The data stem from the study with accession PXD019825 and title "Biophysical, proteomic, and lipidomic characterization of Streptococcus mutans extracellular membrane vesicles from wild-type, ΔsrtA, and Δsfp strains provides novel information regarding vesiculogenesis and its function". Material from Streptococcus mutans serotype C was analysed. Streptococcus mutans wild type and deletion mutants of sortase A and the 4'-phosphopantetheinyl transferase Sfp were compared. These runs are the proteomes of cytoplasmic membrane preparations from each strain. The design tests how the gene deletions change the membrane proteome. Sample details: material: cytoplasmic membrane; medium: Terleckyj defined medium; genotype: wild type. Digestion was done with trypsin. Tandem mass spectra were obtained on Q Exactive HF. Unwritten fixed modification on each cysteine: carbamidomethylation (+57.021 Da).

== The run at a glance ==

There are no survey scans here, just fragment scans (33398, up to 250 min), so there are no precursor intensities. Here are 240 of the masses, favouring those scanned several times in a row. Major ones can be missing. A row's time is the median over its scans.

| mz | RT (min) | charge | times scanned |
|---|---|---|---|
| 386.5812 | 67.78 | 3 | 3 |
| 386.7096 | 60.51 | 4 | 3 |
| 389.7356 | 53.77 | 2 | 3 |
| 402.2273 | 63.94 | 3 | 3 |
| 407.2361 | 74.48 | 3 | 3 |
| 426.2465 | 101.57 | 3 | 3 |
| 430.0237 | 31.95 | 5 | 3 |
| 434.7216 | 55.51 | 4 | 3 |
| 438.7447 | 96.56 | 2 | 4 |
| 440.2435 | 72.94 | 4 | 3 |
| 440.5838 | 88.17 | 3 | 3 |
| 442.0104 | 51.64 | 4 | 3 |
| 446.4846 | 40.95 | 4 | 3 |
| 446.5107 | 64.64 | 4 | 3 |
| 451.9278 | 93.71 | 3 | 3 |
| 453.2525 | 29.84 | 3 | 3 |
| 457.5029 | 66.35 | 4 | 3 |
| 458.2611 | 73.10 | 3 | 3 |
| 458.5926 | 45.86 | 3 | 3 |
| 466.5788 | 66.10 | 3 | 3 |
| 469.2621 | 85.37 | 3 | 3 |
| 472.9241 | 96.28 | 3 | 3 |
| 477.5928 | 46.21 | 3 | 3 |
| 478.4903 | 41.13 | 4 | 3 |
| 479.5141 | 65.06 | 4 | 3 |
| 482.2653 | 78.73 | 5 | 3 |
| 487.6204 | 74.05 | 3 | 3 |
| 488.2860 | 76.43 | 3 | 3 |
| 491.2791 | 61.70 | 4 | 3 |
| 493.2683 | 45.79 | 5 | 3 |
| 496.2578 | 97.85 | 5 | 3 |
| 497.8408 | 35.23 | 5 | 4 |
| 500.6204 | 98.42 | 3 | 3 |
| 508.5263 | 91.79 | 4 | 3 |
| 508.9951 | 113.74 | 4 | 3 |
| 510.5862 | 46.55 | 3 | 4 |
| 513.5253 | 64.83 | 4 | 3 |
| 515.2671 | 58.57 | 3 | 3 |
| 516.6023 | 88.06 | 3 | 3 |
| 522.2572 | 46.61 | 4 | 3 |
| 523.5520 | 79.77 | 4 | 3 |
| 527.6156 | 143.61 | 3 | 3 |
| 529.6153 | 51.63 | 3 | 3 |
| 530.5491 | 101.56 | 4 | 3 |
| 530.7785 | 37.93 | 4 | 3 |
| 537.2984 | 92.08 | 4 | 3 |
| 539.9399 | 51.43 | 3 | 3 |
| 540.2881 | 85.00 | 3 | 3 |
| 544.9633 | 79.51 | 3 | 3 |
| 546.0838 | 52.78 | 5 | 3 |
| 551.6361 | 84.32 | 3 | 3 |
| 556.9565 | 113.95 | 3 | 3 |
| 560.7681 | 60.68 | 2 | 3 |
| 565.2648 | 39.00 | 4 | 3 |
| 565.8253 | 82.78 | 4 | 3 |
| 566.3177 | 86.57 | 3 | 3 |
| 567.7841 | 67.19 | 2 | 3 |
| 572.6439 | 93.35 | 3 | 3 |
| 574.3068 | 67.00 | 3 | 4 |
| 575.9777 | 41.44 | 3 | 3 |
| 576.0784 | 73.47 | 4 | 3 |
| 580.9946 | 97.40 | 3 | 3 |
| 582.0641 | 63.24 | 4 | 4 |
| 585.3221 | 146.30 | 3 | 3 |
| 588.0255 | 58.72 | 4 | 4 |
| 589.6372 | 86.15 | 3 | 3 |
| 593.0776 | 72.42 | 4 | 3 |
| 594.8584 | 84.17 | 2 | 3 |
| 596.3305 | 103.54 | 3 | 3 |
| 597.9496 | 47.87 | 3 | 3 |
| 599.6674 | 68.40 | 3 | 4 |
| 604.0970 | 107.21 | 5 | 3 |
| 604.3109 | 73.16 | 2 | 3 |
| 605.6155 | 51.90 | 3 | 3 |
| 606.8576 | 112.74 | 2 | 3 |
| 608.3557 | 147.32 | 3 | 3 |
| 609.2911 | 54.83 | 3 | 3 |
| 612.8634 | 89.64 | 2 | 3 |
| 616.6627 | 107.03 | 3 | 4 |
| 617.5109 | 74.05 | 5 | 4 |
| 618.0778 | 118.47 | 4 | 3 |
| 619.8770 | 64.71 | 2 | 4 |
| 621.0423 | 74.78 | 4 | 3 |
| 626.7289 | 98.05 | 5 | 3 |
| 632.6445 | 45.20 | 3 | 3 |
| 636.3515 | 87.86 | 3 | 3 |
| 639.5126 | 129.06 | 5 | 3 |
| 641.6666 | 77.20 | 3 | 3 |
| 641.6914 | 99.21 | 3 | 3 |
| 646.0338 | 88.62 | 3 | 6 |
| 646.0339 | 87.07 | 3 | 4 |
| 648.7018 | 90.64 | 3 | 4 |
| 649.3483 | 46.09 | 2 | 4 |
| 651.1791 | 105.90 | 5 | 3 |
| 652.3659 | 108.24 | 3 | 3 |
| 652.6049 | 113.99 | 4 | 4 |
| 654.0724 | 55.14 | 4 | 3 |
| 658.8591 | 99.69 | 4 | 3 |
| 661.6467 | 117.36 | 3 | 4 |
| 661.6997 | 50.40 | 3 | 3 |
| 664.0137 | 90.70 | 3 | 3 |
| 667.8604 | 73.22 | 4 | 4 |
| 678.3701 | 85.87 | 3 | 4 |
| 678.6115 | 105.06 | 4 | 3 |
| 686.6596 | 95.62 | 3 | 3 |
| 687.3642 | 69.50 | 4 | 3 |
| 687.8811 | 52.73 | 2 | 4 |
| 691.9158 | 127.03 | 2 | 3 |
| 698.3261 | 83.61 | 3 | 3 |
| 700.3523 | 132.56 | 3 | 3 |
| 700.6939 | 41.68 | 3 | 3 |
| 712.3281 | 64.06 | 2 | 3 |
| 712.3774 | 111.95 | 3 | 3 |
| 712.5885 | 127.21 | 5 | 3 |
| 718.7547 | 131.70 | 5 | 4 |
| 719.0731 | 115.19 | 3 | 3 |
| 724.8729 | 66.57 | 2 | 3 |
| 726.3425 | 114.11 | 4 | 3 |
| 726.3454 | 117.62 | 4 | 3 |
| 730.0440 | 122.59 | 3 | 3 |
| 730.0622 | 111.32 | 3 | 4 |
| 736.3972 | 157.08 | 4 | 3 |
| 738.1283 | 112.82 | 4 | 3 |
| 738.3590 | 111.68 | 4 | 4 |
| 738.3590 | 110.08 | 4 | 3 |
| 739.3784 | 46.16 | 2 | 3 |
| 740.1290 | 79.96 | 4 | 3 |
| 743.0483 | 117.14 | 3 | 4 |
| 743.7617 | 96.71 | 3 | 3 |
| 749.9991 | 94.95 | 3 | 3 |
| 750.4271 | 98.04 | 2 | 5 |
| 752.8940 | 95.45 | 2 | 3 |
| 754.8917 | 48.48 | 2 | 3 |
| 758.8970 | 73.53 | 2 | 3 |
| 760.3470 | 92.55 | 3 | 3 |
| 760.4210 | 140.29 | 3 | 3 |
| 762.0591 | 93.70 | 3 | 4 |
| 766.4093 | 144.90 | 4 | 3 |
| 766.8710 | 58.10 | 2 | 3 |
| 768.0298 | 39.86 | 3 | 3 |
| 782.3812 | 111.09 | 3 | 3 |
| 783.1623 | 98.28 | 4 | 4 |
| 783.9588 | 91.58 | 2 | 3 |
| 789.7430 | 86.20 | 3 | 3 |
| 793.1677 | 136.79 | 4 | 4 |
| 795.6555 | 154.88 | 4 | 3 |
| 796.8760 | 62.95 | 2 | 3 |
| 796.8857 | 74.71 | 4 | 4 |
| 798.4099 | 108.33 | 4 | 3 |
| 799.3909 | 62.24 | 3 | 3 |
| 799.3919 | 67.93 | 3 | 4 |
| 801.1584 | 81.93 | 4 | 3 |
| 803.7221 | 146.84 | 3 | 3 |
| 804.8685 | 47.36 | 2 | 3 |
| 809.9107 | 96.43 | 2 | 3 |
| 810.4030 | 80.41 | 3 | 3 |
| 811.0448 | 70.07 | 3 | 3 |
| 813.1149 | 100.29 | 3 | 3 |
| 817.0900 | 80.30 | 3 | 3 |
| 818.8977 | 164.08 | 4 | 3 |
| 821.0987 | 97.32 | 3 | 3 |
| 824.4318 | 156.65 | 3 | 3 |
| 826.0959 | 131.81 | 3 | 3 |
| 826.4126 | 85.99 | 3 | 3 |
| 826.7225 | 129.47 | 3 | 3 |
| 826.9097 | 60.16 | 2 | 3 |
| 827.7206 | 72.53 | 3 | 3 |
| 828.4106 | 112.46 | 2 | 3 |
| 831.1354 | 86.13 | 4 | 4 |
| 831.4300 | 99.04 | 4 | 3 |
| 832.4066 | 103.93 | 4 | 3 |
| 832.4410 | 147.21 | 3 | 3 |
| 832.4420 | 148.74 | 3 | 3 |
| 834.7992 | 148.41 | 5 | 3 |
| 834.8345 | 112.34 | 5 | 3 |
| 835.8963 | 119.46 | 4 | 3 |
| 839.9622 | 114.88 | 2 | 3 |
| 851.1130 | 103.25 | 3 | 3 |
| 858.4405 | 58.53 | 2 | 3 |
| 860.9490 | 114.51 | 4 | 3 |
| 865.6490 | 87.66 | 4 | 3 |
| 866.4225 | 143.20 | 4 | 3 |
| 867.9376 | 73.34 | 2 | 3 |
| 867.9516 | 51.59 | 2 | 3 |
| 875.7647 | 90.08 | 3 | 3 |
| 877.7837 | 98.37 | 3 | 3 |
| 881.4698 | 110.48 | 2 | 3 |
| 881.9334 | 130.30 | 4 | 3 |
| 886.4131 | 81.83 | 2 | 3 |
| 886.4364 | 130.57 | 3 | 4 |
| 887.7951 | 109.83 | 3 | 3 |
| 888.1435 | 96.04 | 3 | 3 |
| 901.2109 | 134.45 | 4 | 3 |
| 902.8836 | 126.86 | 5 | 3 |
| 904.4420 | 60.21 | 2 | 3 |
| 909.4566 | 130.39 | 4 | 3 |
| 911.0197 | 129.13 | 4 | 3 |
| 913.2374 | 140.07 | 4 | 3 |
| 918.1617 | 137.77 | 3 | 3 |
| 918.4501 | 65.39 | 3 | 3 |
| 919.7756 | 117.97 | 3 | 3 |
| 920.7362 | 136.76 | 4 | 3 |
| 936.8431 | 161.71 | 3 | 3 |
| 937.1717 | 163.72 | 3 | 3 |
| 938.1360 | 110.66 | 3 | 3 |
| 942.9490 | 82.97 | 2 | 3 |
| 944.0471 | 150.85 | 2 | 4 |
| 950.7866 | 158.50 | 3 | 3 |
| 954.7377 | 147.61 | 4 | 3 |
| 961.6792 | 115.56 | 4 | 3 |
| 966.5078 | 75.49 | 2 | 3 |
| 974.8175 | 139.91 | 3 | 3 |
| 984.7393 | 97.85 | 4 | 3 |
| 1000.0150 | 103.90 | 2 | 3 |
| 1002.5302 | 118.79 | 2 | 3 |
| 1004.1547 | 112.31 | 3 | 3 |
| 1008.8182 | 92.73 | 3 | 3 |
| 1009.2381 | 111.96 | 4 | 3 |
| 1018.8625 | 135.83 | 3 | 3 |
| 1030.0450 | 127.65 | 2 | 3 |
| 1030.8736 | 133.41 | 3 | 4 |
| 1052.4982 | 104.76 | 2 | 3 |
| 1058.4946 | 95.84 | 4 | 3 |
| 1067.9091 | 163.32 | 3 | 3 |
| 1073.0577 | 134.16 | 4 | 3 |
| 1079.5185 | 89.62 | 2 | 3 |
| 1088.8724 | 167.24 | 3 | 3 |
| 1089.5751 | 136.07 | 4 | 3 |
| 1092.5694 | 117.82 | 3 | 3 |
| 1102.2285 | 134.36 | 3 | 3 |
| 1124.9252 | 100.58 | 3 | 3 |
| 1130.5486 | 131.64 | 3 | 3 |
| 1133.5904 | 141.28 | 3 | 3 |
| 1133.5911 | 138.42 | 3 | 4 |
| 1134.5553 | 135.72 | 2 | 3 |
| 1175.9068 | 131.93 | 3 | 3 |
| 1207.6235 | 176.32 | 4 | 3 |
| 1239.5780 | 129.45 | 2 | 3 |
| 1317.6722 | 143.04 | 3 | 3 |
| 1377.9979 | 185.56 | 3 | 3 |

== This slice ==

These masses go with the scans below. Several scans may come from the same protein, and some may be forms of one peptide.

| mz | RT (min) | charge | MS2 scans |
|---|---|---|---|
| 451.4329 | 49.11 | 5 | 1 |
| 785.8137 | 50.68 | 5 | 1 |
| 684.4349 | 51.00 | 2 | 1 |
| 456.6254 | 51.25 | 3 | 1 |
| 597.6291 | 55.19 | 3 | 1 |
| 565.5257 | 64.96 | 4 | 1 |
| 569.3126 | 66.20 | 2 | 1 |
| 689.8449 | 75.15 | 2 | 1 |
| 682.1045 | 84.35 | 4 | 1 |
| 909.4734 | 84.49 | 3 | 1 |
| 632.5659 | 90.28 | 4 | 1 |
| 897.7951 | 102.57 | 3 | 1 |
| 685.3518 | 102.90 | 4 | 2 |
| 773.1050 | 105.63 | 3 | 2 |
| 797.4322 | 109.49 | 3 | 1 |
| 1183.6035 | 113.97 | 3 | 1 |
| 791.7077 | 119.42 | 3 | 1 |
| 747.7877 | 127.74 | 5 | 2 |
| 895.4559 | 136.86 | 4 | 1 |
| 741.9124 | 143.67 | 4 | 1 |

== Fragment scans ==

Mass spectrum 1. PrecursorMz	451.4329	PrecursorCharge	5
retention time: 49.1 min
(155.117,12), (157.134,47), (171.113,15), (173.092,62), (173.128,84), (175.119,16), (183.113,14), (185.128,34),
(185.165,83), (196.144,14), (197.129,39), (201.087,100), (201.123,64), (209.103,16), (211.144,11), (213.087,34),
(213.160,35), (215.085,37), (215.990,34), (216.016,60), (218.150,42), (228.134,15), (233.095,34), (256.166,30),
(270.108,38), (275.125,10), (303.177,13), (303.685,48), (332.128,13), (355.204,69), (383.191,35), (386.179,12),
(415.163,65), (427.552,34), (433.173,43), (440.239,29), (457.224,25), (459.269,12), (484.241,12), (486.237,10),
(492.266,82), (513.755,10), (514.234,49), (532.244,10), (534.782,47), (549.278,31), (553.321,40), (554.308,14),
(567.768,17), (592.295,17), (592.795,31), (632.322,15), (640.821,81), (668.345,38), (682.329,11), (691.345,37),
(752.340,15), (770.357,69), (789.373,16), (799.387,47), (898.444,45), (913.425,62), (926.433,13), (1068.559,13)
Fragment ions:
y2+ +AK: 218.150
y3+ +H: 355.204
y4+ +H: 492.266
y6+ +YD: 770.357
y7+ +K: 898.444
y9+ +GL: 1068.559
y9++: 534.782
y10++ +D: 592.295
y11++ +P: 640.821
y11+++: 427.552
y12++ +T: 691.345
b2+ +AE: 201.087
b3+ +M: 332.128
b4+ +T: 433.173
b5+ +V: 532.244
y2-NH3+: 201.123
y6-H2O+: 752.340
b4-H2O+: 415.163
b5-H2O+: 514.234
a2+: 173.092
int(GL): 171.113
int(IV-CO): 185.165
int(HA): 209.103
int(PD): 213.087
int(IV): 213.160
int(MT-H2O): 215.085
int(VQ): 228.134
int(MT): 233.095
int(PDG): 270.108
int(HH): 275.125
int(PDGL): 383.191
Sequences that fit: {"AEMTVQIVTPDGLKYDHHAK": "very high, 99%"}
Source protein: ATP synthase epsilon chain (atpC, P95790)

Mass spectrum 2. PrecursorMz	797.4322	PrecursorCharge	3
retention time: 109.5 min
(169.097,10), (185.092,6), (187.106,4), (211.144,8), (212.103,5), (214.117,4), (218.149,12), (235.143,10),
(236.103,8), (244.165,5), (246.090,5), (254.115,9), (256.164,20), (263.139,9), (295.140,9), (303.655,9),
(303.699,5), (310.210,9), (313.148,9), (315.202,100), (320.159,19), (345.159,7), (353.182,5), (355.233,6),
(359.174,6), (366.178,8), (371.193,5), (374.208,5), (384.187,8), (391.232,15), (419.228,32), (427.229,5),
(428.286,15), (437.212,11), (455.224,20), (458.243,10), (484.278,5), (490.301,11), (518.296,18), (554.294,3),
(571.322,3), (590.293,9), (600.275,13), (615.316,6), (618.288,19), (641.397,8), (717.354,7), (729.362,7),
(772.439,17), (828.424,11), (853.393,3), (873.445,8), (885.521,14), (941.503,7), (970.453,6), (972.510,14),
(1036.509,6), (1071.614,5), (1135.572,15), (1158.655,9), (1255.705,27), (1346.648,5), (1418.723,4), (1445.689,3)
Fragment ions:
y2+ +AK: 218.149
y3+ +P: 315.202
y4+ +I: 428.286
y6+ +NV: 641.397
y7+ +M: 772.439
y8+ +L: 885.521
y10+ +SV: 1071.614
y11+ +S: 1158.655
y12+ +P: 1255.705
b3+ +VGV: 256.164
b4+ +Y: 419.228
b5+ +V: 518.296
b11+: 972.510
b12+ +Y: 1135.572
y11-NH3++: 571.322
a4+: 391.232
a5+: 490.301
int(PA): 169.097
int(PS): 185.092
int(SV): 187.106
int(IP): 211.144
int(PGG): 212.103
int(NV): 214.117
int(VY-CO): 235.143
int(MN): 246.090
int(VY): 263.139
int(VIP): 310.210
int(PGGT): 313.148
int(GVY): 320.159
int(MNV): 345.159
int(LMN): 359.174
int(PSSV): 371.193
int(PGGTA): 384.187
int(PGGTAA): 455.224
int(VLMN): 458.243
int(PSSVL): 484.278
int(PSSVLM): 615.316
Sequences that fit: {"VGVYVPGGTAAYPSSVLMNVIPAK": "very high, 99%"}
Source protein: Histidinol dehydrogenase (hisD, Q8DTQ7)

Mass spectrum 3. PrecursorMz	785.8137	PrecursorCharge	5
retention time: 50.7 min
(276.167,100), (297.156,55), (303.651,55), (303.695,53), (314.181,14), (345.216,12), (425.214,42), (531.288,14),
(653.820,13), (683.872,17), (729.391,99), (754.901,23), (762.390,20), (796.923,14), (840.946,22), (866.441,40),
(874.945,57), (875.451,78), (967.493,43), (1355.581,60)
Fragment ions: none
Sequences that fit: no confident match

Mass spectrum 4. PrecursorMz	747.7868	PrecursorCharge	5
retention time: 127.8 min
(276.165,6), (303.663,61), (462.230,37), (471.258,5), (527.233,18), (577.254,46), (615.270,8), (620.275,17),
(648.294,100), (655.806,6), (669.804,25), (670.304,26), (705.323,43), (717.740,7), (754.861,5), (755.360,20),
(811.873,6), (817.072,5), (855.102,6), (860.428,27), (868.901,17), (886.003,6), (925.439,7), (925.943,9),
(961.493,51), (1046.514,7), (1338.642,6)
Fragment ions:
y4+: 462.230
y5+ +D: 577.254
y6+ +A: 648.294
y9+ +TIV: 961.493
b5+: 615.270
b9++: 527.233
b10++ +W: 620.275
b11++ +V: 669.804
b12++ +A: 705.323
b13++ +V: 754.861
b14++ +N: 811.873
b16++ +GG: 868.901
b17++ +I: 925.439
b19++ +IE: 1046.514
int(IKDN): 471.258
b11++ 13C: 670.304
b17++ 13C: 925.943
Sequences that fit: {"RIDDDSHVDWVAVNGGIIEIKDNLVTIVADSAER": "high, 90%"}
Source protein: ATP synthase epsilon chain (atpC, P95790)

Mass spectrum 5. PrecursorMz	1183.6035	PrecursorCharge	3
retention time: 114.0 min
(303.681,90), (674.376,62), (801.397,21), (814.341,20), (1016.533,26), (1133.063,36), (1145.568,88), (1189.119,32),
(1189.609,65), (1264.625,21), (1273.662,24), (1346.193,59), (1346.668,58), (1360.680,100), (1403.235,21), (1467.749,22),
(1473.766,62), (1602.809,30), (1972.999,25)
Fragment ions:
y6+: 674.376
y9+ +NLD: 1016.533
y10+ +E: 1145.568
y11+ +K: 1273.662
y12+ +S: 1360.680
y13+ +L: 1473.766
y14+ +E: 1602.809
y17+ +EQL: 1972.999
y20++ +LYQ: 1189.119
y23++ +SNI: 1346.193
Sequences that fit: {"LTGTNEEISNILYQEQLELSKENLDVEATVR": "high, 90%"}
Source protein: a variant or close relative of Histidinol dehydrogenase (hisD, Q8DTQ7)

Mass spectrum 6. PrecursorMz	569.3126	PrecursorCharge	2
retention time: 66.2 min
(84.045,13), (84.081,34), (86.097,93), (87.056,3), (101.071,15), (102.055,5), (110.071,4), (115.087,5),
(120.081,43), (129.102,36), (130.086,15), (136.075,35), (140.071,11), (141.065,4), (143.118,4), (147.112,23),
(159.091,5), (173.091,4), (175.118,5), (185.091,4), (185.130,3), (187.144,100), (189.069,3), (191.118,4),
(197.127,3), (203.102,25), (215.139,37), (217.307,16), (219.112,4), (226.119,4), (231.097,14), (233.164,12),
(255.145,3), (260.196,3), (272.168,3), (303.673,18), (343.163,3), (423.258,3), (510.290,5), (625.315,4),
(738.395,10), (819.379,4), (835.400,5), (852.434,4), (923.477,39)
Fragment ions:
y1+ +K: 147.112
y2+ +I: 260.196
y3+ +Y: 423.258
y4+ +S: 510.290
y5+ +D: 625.315
y6+ +L: 738.395
y7+ +N: 852.434
y8+ +A: 923.477
b2+ +TL: 215.139
y1-H2O+: 129.102
y1-NH3+: 130.086
b2-H2O+: 197.127
a2+: 187.144
immonium K-NH3: 84.081
immonium L/I: 86.097
immonium Y: 136.075
Sequences that fit: {"TLANLDSYIK": "very high, 99%"}
Source protein: Extracellular solute-binding protein (IGS65_008825, A0AAX1K1Z1)

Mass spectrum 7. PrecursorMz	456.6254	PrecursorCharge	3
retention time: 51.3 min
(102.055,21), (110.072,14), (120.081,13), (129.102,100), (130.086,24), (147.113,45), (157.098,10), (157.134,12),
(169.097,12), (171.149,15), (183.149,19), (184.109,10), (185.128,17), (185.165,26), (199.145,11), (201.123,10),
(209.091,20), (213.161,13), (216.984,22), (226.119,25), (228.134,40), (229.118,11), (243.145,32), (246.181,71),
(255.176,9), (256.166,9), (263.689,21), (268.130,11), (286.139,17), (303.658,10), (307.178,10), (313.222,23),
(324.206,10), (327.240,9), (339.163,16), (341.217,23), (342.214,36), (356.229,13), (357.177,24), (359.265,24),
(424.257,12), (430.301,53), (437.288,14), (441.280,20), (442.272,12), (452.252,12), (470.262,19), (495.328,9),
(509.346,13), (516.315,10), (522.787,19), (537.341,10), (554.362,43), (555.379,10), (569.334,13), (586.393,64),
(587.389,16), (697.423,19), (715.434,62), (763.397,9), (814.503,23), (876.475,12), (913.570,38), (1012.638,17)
Fragment ions:
y1+ +K: 147.113
y2+ +V: 246.181
y3+ +I: 359.265
y4+ +A: 430.301
y6+ +GV: 586.393
y7+ +E: 715.434
y8+ +V: 814.503
y9+ +V: 913.570
y10+ +V: 1012.638
b2+ +IN: 228.134
b3+ +K: 356.229
b5+ +VV: 554.362
y1-H2O+: 129.102
y1-NH3+: 130.086
y7-H2O+: 697.423
b4-H2O+: 437.288
b5-NH3+: 537.341
int(GV): 157.098
int(AI-CO): 157.134
int(VV-CO): 171.149
int(AI): 185.128
int(IV-CO): 185.165
int(VV): 199.145
int(VE-CO): 201.123
int(IV): 213.161
int(VE): 229.118
int(NK): 243.145
int(VEG-H2O): 268.130
int(VEG): 286.139
int(KVV): 327.240
int(GVAI): 341.217
int(NKV): 342.214
int(EGVA): 357.177
int(NKVV): 441.280
immonium E: 102.055
Sequences that fit: {"INKVVVEGVAIVK": "very high, 99%"}
Source protein: Large ribosomal subunit protein uL24 (rplX, Q8DS24)

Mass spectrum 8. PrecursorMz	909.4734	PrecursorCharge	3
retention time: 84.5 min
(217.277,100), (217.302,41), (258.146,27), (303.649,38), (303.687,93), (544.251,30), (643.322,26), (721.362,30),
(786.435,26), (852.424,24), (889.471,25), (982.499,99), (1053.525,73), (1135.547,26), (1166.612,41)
Fragment ions:
y4+: 544.251
y5+ +V: 643.322
y8+ +PLE: 982.499
y9+ +A: 1053.525
y10+ +I: 1166.612
Sequences that fit: {"TPNGELGVLANHENLIAPLEVHEMK via the M+1 peak": "low, 55%", "TPN(deam)GELGVLANHENLIAPLEVHEMK": "very low, 5%"}
Deamidation and a 13C precursor both add about 1 Da.
Source protein: ATP synthase epsilon chain (atpC, P95790), if the peptide is right

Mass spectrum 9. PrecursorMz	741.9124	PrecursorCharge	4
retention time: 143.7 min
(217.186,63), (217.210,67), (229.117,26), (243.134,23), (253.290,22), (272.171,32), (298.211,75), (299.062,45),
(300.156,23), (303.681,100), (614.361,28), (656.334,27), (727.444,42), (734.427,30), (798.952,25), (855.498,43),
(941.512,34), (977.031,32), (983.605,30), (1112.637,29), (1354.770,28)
Fragment ions:
y2+ +PR: 272.171
y5+ +QTL: 614.361
y6+ +L: 727.444
y7+ +Q: 855.498
y8+ +K: 983.605
y9+ +E: 1112.637
y11+ +EI: 1354.770
y12++ +L: 734.427
y13++ +E: 798.952
y16++ +DAV: 941.512
y17++ +A: 977.031
b3+ +AIL: 298.211
int(VE): 229.117
int(EL): 243.134
int(LAD): 300.156
Sequences that fit: {"AILVTNSAELADAVELEIEKQLQTLPR": "high, 90%"}
Source protein: Histidinol dehydrogenase (hisD, Q8DTQ7)

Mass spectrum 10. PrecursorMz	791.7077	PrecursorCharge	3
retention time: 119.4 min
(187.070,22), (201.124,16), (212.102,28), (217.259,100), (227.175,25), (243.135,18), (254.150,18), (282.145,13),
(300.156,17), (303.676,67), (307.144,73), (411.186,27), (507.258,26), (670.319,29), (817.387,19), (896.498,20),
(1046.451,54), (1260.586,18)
Fragment ions:
y2+ +CK: 307.144
y4+ +SI: 507.258
y5+ +Y: 670.319
y6+ +F: 817.387
y8+ +ND: 1046.451
y10+ +TL: 1260.586
b2+ +EG: 187.070
b3+ +I: 300.156
b3-H2O+: 282.145
b4-H2O+: 411.186
int(SI): 201.124
int(PN): 212.102
int(IE): 243.135
Sequences that fit: {"EGIELPNSSWTLNDFYSICK": "high, 90%"}
Source protein: Extracellular solute-binding protein (IGS65_008825, A0AAX1K1Z1)

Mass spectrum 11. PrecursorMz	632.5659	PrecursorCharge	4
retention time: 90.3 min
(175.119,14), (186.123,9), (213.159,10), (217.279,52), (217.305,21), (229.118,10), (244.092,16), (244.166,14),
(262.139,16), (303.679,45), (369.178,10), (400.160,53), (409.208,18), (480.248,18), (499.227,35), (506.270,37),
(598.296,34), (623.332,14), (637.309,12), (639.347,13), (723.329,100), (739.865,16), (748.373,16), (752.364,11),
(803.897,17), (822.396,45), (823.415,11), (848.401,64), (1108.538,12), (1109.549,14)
Fragment ions:
y2+ +DK: 262.139
y3+ +F: 409.208
y4+ +A: 480.248
y6+ +NE: 723.329
y7+ +V: 822.396
b3+ +FDH: 400.160
b4+ +V: 499.227
b5+ +V: 598.296
b13++: 739.865
b14++ +Q: 803.897
int(VL): 213.159
int(DQ): 244.092
Sequences that fit: {"FDHVVLSELHVSDQVVNEAFDK": "high, 90%"}
Source protein: Histidinol dehydrogenase (hisD, Q8DTQ7)

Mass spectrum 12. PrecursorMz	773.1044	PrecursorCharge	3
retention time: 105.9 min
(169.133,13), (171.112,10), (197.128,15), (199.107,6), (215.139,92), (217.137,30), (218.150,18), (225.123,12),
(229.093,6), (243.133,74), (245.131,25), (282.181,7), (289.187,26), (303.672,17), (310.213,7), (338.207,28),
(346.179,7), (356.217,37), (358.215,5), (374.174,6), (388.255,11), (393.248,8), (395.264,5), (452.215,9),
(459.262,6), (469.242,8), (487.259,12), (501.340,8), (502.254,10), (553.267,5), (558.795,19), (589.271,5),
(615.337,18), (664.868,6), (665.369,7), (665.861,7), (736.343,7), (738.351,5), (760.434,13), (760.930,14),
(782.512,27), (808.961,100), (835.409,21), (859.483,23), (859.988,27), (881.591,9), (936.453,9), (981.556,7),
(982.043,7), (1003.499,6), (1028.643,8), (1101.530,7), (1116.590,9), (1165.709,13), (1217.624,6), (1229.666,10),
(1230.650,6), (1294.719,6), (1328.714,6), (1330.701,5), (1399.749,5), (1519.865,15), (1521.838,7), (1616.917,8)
Fragment ions:
y2+ +AK: 218.150
y3+ +A: 289.187
y4+ +V: 388.255
y5+ +L: 501.340
y8+ +PAI: 782.512
y10+ +FV: 1028.643
y11+ +H: 1165.709
y14+ +PQE: 1519.865
y14++: 760.434
y15+ +P: 1616.917
y15++: 808.961
y16++ +T: 859.483
y18++ +MI: 981.556
b2+ +EI: 243.133
b3+ +I: 356.217
b4+ +M: 487.259
b2-H2O+: 225.123
b3-H2O+: 338.207
b4-H2O+: 469.242
a2+: 215.139
a4+: 459.262
int(VP-CO): 169.133
int(VA): 171.112
int(VP): 197.128
int(TP): 199.107
int(IM-CO): 217.137
int(IM): 245.131
int(PAI): 282.181
int(MIT): 346.179
int(IIM): 358.215
int(PAIL): 395.264
int(PPQE): 452.215
int(PPQEH): 589.271
int(PPQEHF): 736.343
int(PQEHFV): 738.351
y14++ 13C: 760.930
y16++ 13C: 859.988
Sequences that fit: {"EIIMITPPQEHFVPAILVAAK": "very high, 99%"}
Source protein: Histidinol dehydrogenase (hisD, Q8DTQ7)

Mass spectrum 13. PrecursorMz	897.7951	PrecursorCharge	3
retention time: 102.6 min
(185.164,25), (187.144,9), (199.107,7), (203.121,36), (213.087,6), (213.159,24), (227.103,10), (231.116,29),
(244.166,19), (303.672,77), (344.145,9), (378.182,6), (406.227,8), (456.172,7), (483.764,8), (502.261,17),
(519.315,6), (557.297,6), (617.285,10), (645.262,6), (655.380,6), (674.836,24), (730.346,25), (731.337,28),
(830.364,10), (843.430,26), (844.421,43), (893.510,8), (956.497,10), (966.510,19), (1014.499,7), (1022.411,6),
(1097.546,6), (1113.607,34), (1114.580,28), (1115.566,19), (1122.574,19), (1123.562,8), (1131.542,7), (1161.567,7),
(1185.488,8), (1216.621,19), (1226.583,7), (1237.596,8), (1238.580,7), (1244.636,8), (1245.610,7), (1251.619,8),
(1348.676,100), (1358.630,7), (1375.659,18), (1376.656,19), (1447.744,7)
Fragment ions:
y4+: 406.227
y5+ +L: 519.315
y8+ +FNL: 893.510
y10+ +ND: 1122.574
y11+ +E: 1251.619
y12+ +P: 1348.676
y12++: 674.836
y13+ +V: 1447.744
b2+ +IV: 213.159
b6+: 655.380
b9+ +PDV: 966.510
b9++: 483.764
b10+ +F: 1113.607
b10++: 557.297
b11+ +M: 1244.636
a2+: 185.164
int(VFM): 378.182
int(PEND): 456.172
Sequences that fit: {"IVEGKQPDVFMVPENDFNLLASTK": "high, 90%"}
Source protein: Extracellular solute-binding protein (IGS65_008825, A0AAX1K1Z1)

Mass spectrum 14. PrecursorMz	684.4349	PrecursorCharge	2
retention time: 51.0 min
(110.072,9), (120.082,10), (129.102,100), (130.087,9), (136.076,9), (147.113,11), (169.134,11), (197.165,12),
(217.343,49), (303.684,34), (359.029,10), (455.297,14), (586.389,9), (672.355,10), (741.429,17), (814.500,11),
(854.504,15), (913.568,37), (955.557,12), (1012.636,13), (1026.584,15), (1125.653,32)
The same neutral mass as scan 7, in a different charge state and at about the same time. The peaks in common include that scan's y1+, y6+, y8+, y9+ and y10+.
Fragment ions:
y1+ +K: 147.113
y6+: 586.389
y8+ +VE: 814.500
y9+ +V: 913.568
y10+ +V: 1012.636
b4+: 455.297
y1-H2O+: 129.102
y1-NH3+: 130.087
Sequences that fit: {"INKVVVEGVAIVK": "high, 90%"}
Source protein: Large ribosomal subunit protein uL24 (rplX, Q8DS24)

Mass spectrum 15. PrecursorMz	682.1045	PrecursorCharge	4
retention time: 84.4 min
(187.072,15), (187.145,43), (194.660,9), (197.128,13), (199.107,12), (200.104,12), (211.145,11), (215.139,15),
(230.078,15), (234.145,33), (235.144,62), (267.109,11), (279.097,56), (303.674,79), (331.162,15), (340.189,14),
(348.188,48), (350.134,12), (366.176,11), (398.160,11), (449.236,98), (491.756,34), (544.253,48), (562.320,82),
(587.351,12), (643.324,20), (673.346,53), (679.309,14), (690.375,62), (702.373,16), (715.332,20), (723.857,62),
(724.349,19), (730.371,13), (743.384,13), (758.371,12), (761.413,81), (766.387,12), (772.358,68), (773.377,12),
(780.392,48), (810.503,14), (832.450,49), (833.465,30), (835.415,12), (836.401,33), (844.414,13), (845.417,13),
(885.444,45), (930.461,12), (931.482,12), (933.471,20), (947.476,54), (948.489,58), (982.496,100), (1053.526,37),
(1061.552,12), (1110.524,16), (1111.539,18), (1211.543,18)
Fragment ions:
y4+: 544.253
y5+ +V: 643.324
y6+ +E: 772.358
y7+ +L: 885.444
y8+ +P: 982.496
y8++: 491.756
y9+ +A: 1053.526
b2+ +TP: 199.107
b14++: 723.857
b15++ +L: 780.392
b14-NH3++: 715.332
int(EVH): 366.176
Sequences that fit: {"TPNGELGVLANHENLIAPLEVHEMK": "high, 90%"}
Source protein: ATP synthase epsilon chain (atpC, P95790)
Likely co-fragmented peptide: YVNDLGLSAYDAAQLTNSK, charge 3, m/z 681.67; its peaks: y2+ 234.145, y3+ 348.188, y4+ 449.236, y5+ 562.320, y6+ 690.375, y7+ 761.413, y8+ 832.450, y9+ 947.476

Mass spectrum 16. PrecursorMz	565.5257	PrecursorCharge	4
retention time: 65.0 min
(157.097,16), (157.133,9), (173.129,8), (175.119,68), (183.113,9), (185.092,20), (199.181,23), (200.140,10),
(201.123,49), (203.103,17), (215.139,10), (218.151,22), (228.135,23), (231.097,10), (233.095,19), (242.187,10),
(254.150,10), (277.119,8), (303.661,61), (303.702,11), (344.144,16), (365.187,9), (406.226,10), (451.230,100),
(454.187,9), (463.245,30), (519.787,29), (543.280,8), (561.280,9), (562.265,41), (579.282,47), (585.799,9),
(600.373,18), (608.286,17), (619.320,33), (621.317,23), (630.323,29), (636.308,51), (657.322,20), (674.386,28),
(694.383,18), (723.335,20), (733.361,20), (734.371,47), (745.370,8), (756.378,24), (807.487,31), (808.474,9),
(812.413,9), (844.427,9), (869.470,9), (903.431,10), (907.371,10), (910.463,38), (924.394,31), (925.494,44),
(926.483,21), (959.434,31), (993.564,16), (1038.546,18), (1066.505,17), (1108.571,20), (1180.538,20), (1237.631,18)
Fragment ions:
y1+ +R: 175.119
y3+ +FE: 451.230
y4+ +Q: 579.282
y5+ +G: 636.308
y6+ +S: 723.335
y15++: 903.431
b11++: 630.323
y4-H2O+: 561.280
y4-NH3+: 562.265
b10-H2O++: 585.799
b11-H2O++: 621.317
a2+: 201.123
int(PSLFYH): 745.370
Sequences that fit: {"DLKPSLFYHSAYNSGQFER": "high, 90%"}
Source protein: Extracellular solute-binding protein (IGS65_008825, A0AAX1K1Z1)
Likely co-fragmented peptide: AGVTEEDSVLDRYIK, charge 3, m/z 565.62; its peaks: b3+ 228.135, y5+ 694.383, y8+ 993.564, y10+ 1237.631

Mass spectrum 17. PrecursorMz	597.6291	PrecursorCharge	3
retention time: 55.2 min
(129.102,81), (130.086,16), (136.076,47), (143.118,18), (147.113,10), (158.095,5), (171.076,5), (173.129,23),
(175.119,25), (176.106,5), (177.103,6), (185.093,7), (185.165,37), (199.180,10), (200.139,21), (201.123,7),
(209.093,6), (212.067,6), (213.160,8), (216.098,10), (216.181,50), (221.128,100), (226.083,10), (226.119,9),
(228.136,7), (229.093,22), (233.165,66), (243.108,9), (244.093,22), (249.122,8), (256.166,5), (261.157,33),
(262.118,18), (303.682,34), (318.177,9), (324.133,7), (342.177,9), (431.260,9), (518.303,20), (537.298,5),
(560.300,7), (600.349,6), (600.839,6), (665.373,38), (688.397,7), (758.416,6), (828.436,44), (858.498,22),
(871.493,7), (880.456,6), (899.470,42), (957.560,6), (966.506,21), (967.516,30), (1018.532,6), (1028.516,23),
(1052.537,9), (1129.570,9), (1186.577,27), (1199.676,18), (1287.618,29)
Fragment ions:
y1+ +R: 175.119
y4+ +NTK: 518.303
y5+ +F: 665.373
y6+ +Y: 828.436
y7+ +A: 899.470
y8+ +E: 1028.516
y9+ +T: 1129.570
y10+ +G: 1186.577
y11+ +T: 1287.618
b2+ +LF: 261.157
y1-NH3+: 158.095
a2+: 233.165
immonium Y: 136.076
Sequences that fit: {"LFNETGTEAYFNTKR": "very high, 99%"}
Source protein: Extracellular solute-binding protein (IGS65_008825, A0AAX1K1Z1)
Likely co-fragmented peptide: TFNNINQVGLKELGNK, charge 3, m/z 596.99; its peaks: y1+ 147.113, b2+ 249.122, y3+ 318.177, y4+ 431.260, y5+ 560.300, y6+ 688.397, y8+ 858.498, y11+ 1199.676

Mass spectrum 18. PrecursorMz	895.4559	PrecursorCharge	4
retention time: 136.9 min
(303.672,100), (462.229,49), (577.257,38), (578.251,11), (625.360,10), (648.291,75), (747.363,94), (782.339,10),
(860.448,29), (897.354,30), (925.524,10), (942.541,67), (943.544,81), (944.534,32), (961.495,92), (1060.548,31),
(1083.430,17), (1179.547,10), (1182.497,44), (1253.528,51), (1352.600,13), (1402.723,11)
Relative to scan 4, the neutral mass is about 156.10 Da lighter. The peaks in common include scan 4's y4+, y5+, y6+ and y9+.
Fragment ions:
y4+: 462.229
y5+ +D: 577.257
y6+ +A: 648.291
y7+ +V: 747.363
y8+ +I: 860.448
y9+ +T: 961.495
y10+ +V: 1060.548
y13+ +DNL: 1402.723
b7+: 782.339
b8+ +D: 897.354
b9+ +W: 1083.430
b10+ +V: 1182.497
b11+ +A: 1253.528
b12+ +V: 1352.600
Sequences that fit: {"IDDDSHVDWVAVNGGIIEIKDNLVTIVADSAER": "high, 90%"}
Source protein: ATP synthase epsilon chain (atpC, P95790)

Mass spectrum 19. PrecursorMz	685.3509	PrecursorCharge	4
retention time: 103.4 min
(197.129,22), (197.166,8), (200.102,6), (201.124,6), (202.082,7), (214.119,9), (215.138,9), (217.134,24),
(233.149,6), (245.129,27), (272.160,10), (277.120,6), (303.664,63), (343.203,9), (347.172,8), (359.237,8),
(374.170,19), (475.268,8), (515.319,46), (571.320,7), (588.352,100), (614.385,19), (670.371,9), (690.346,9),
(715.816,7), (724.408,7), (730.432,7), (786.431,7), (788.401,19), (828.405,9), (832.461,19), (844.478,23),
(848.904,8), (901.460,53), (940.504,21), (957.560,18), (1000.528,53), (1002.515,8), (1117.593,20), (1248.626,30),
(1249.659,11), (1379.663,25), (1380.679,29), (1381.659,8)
Fragment ions:
y6+: 730.432
y7+ +N: 844.478
y8+ +I: 957.560
y9+ +C: 1117.593
y10+ +M: 1248.626
y11+ +M: 1379.663
y11++: 690.346
y13++ +PV: 788.401
b4+: 475.268
b5+ +L: 588.352
b6++ +P: 343.203
b7+ +F: 832.461
b5-NH3+: 571.320
int(PFE): 374.170
Sequences that fit: {"KQFALPFESNPVMMCINNDLLKK via the M+1 peak": "moderate, 80%", "KQFALPFESN(deam)PVMMCINNDLLKK": "very low, 15%"}
Deamidation and a 13C precursor both add about 1 Da.
Source protein: Extracellular solute-binding protein (IGS65_008825, A0AAX1K1Z1)

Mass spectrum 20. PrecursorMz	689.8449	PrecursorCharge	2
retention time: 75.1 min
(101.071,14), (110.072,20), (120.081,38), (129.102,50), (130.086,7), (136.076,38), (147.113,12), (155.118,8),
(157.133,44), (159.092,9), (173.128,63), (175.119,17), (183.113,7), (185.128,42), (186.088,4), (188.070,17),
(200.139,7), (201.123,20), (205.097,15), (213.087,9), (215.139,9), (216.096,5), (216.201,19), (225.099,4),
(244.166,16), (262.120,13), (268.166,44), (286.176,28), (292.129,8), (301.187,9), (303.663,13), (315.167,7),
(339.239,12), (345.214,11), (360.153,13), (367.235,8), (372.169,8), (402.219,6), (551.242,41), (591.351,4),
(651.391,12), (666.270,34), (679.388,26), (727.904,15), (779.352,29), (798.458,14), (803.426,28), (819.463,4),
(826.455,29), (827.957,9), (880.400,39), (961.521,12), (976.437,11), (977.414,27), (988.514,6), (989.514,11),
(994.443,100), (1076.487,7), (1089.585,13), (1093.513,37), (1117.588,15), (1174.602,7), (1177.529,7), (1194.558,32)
Fragment ions:
y1+ +R: 175.119
y4+ +NMM: 551.242
y5+ +D: 666.270
y6+ +L: 779.352
y7+ +T: 880.400
y8+ +N: 994.443
y9+ +V: 1093.513
y10+ +T: 1194.558
b2+ +AL: 185.128
b3+ +T: 286.176
y8-H2O+: 976.437
y8-NH3+: 977.414
y9-NH3+: 1076.487
y10-NH3+: 1177.529
b3-H2O+: 268.166
b4-H2O+: 367.235
a2+: 157.133
int(TV-CO): 173.128
int(TV-H2O): 183.113
int(TV): 201.123
int(LT): 215.139
int(NT): 216.096
int(TVN): 315.167
Sequences that fit: {"ALTVNTLDNMMR": "very high, 99%"}
Source protein: Extracellular solute-binding protein (IGS65_008825, A0AAX1K1Z1)

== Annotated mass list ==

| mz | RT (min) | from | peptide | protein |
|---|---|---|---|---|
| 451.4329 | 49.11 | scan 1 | AEMTVQIVTPDGLKYDHHAK | atpC |
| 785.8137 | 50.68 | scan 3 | no label | - |
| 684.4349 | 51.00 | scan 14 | INKVVVEGVAIVK | rplX |
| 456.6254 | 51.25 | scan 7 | INKVVVEGVAIVK | rplX |
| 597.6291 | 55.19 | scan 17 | LFNETGTEAYFNTKR | Extracellular solute-binding protein (A0AAX1K1Z1) |
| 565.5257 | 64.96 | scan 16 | DLKPSLFYHSAYNSGQFER | Extracellular solute-binding protein (A0AAX1K1Z1) |
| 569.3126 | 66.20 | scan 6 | TLANLDSYIK | Extracellular solute-binding protein (A0AAX1K1Z1) |
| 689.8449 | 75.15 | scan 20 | ALTVNTLDNMMR | Extracellular solute-binding protein (A0AAX1K1Z1) |
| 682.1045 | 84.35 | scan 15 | TPNGELGVLANHENLIAPLEVHEMK | atpC |
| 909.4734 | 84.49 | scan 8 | TPNGELGVLANHENLIAPLEVHEMK via the M+1 peak (uncertain) | atpC, if the peptide is right |
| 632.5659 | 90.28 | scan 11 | FDHVVLSELHVSDQVVNEAFDK | hisD |
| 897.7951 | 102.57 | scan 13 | IVEGKQPDVFMVPENDFNLLASTK | Extracellular solute-binding protein (A0AAX1K1Z1) |
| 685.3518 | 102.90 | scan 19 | KQFALPFESNPVMMCINNDLLKK via the M+1 peak (uncertain) | Extracellular solute-binding protein (A0AAX1K1Z1) |
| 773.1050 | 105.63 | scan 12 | EIIMITPPQEHFVPAILVAAK | hisD |
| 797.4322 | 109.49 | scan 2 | VGVYVPGGTAAYPSSVLMNVIPAK | hisD |
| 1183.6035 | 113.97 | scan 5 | LTGTNEEISNILYQEQLELSKENLDVEATVR | a variant or close relative of hisD |
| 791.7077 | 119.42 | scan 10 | EGIELPNSSWTLNDFYSICK | Extracellular solute-binding protein (A0AAX1K1Z1) |
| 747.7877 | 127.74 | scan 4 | RIDDDSHVDWVAVNGGIIEIKDNLVTIVADSAER | atpC |
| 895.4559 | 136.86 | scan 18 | IDDDSHVDWVAVNGGIIEIKDNLVTIVADSAER | atpC |
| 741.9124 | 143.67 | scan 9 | AILVTNSAELADAVELEIEKQLQTLPR | hisD |

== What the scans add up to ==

- Scans 1, 4, 15 and 18: 4 peptides of ATP synthase epsilon chain (atpC, P95790). These scans cover residues 2-21, 27-51 and 54-87 of its 138 residues. Scan 8 may belong here too.
- Scans 2, 5, 9, 11 and 12: 5 peptides of Histidinol dehydrogenase (hisD, Q8DTQ7) or of its close relatives.
- Scans 6, 10, 13, 16, 17, 19 and 20: 7 peptides of Extracellular solute-binding protein (IGS65_008825, A0AAX1K1Z1). These scans cover residues 93-126, 128-189, 222-236 and 377-388 of its 435 residues.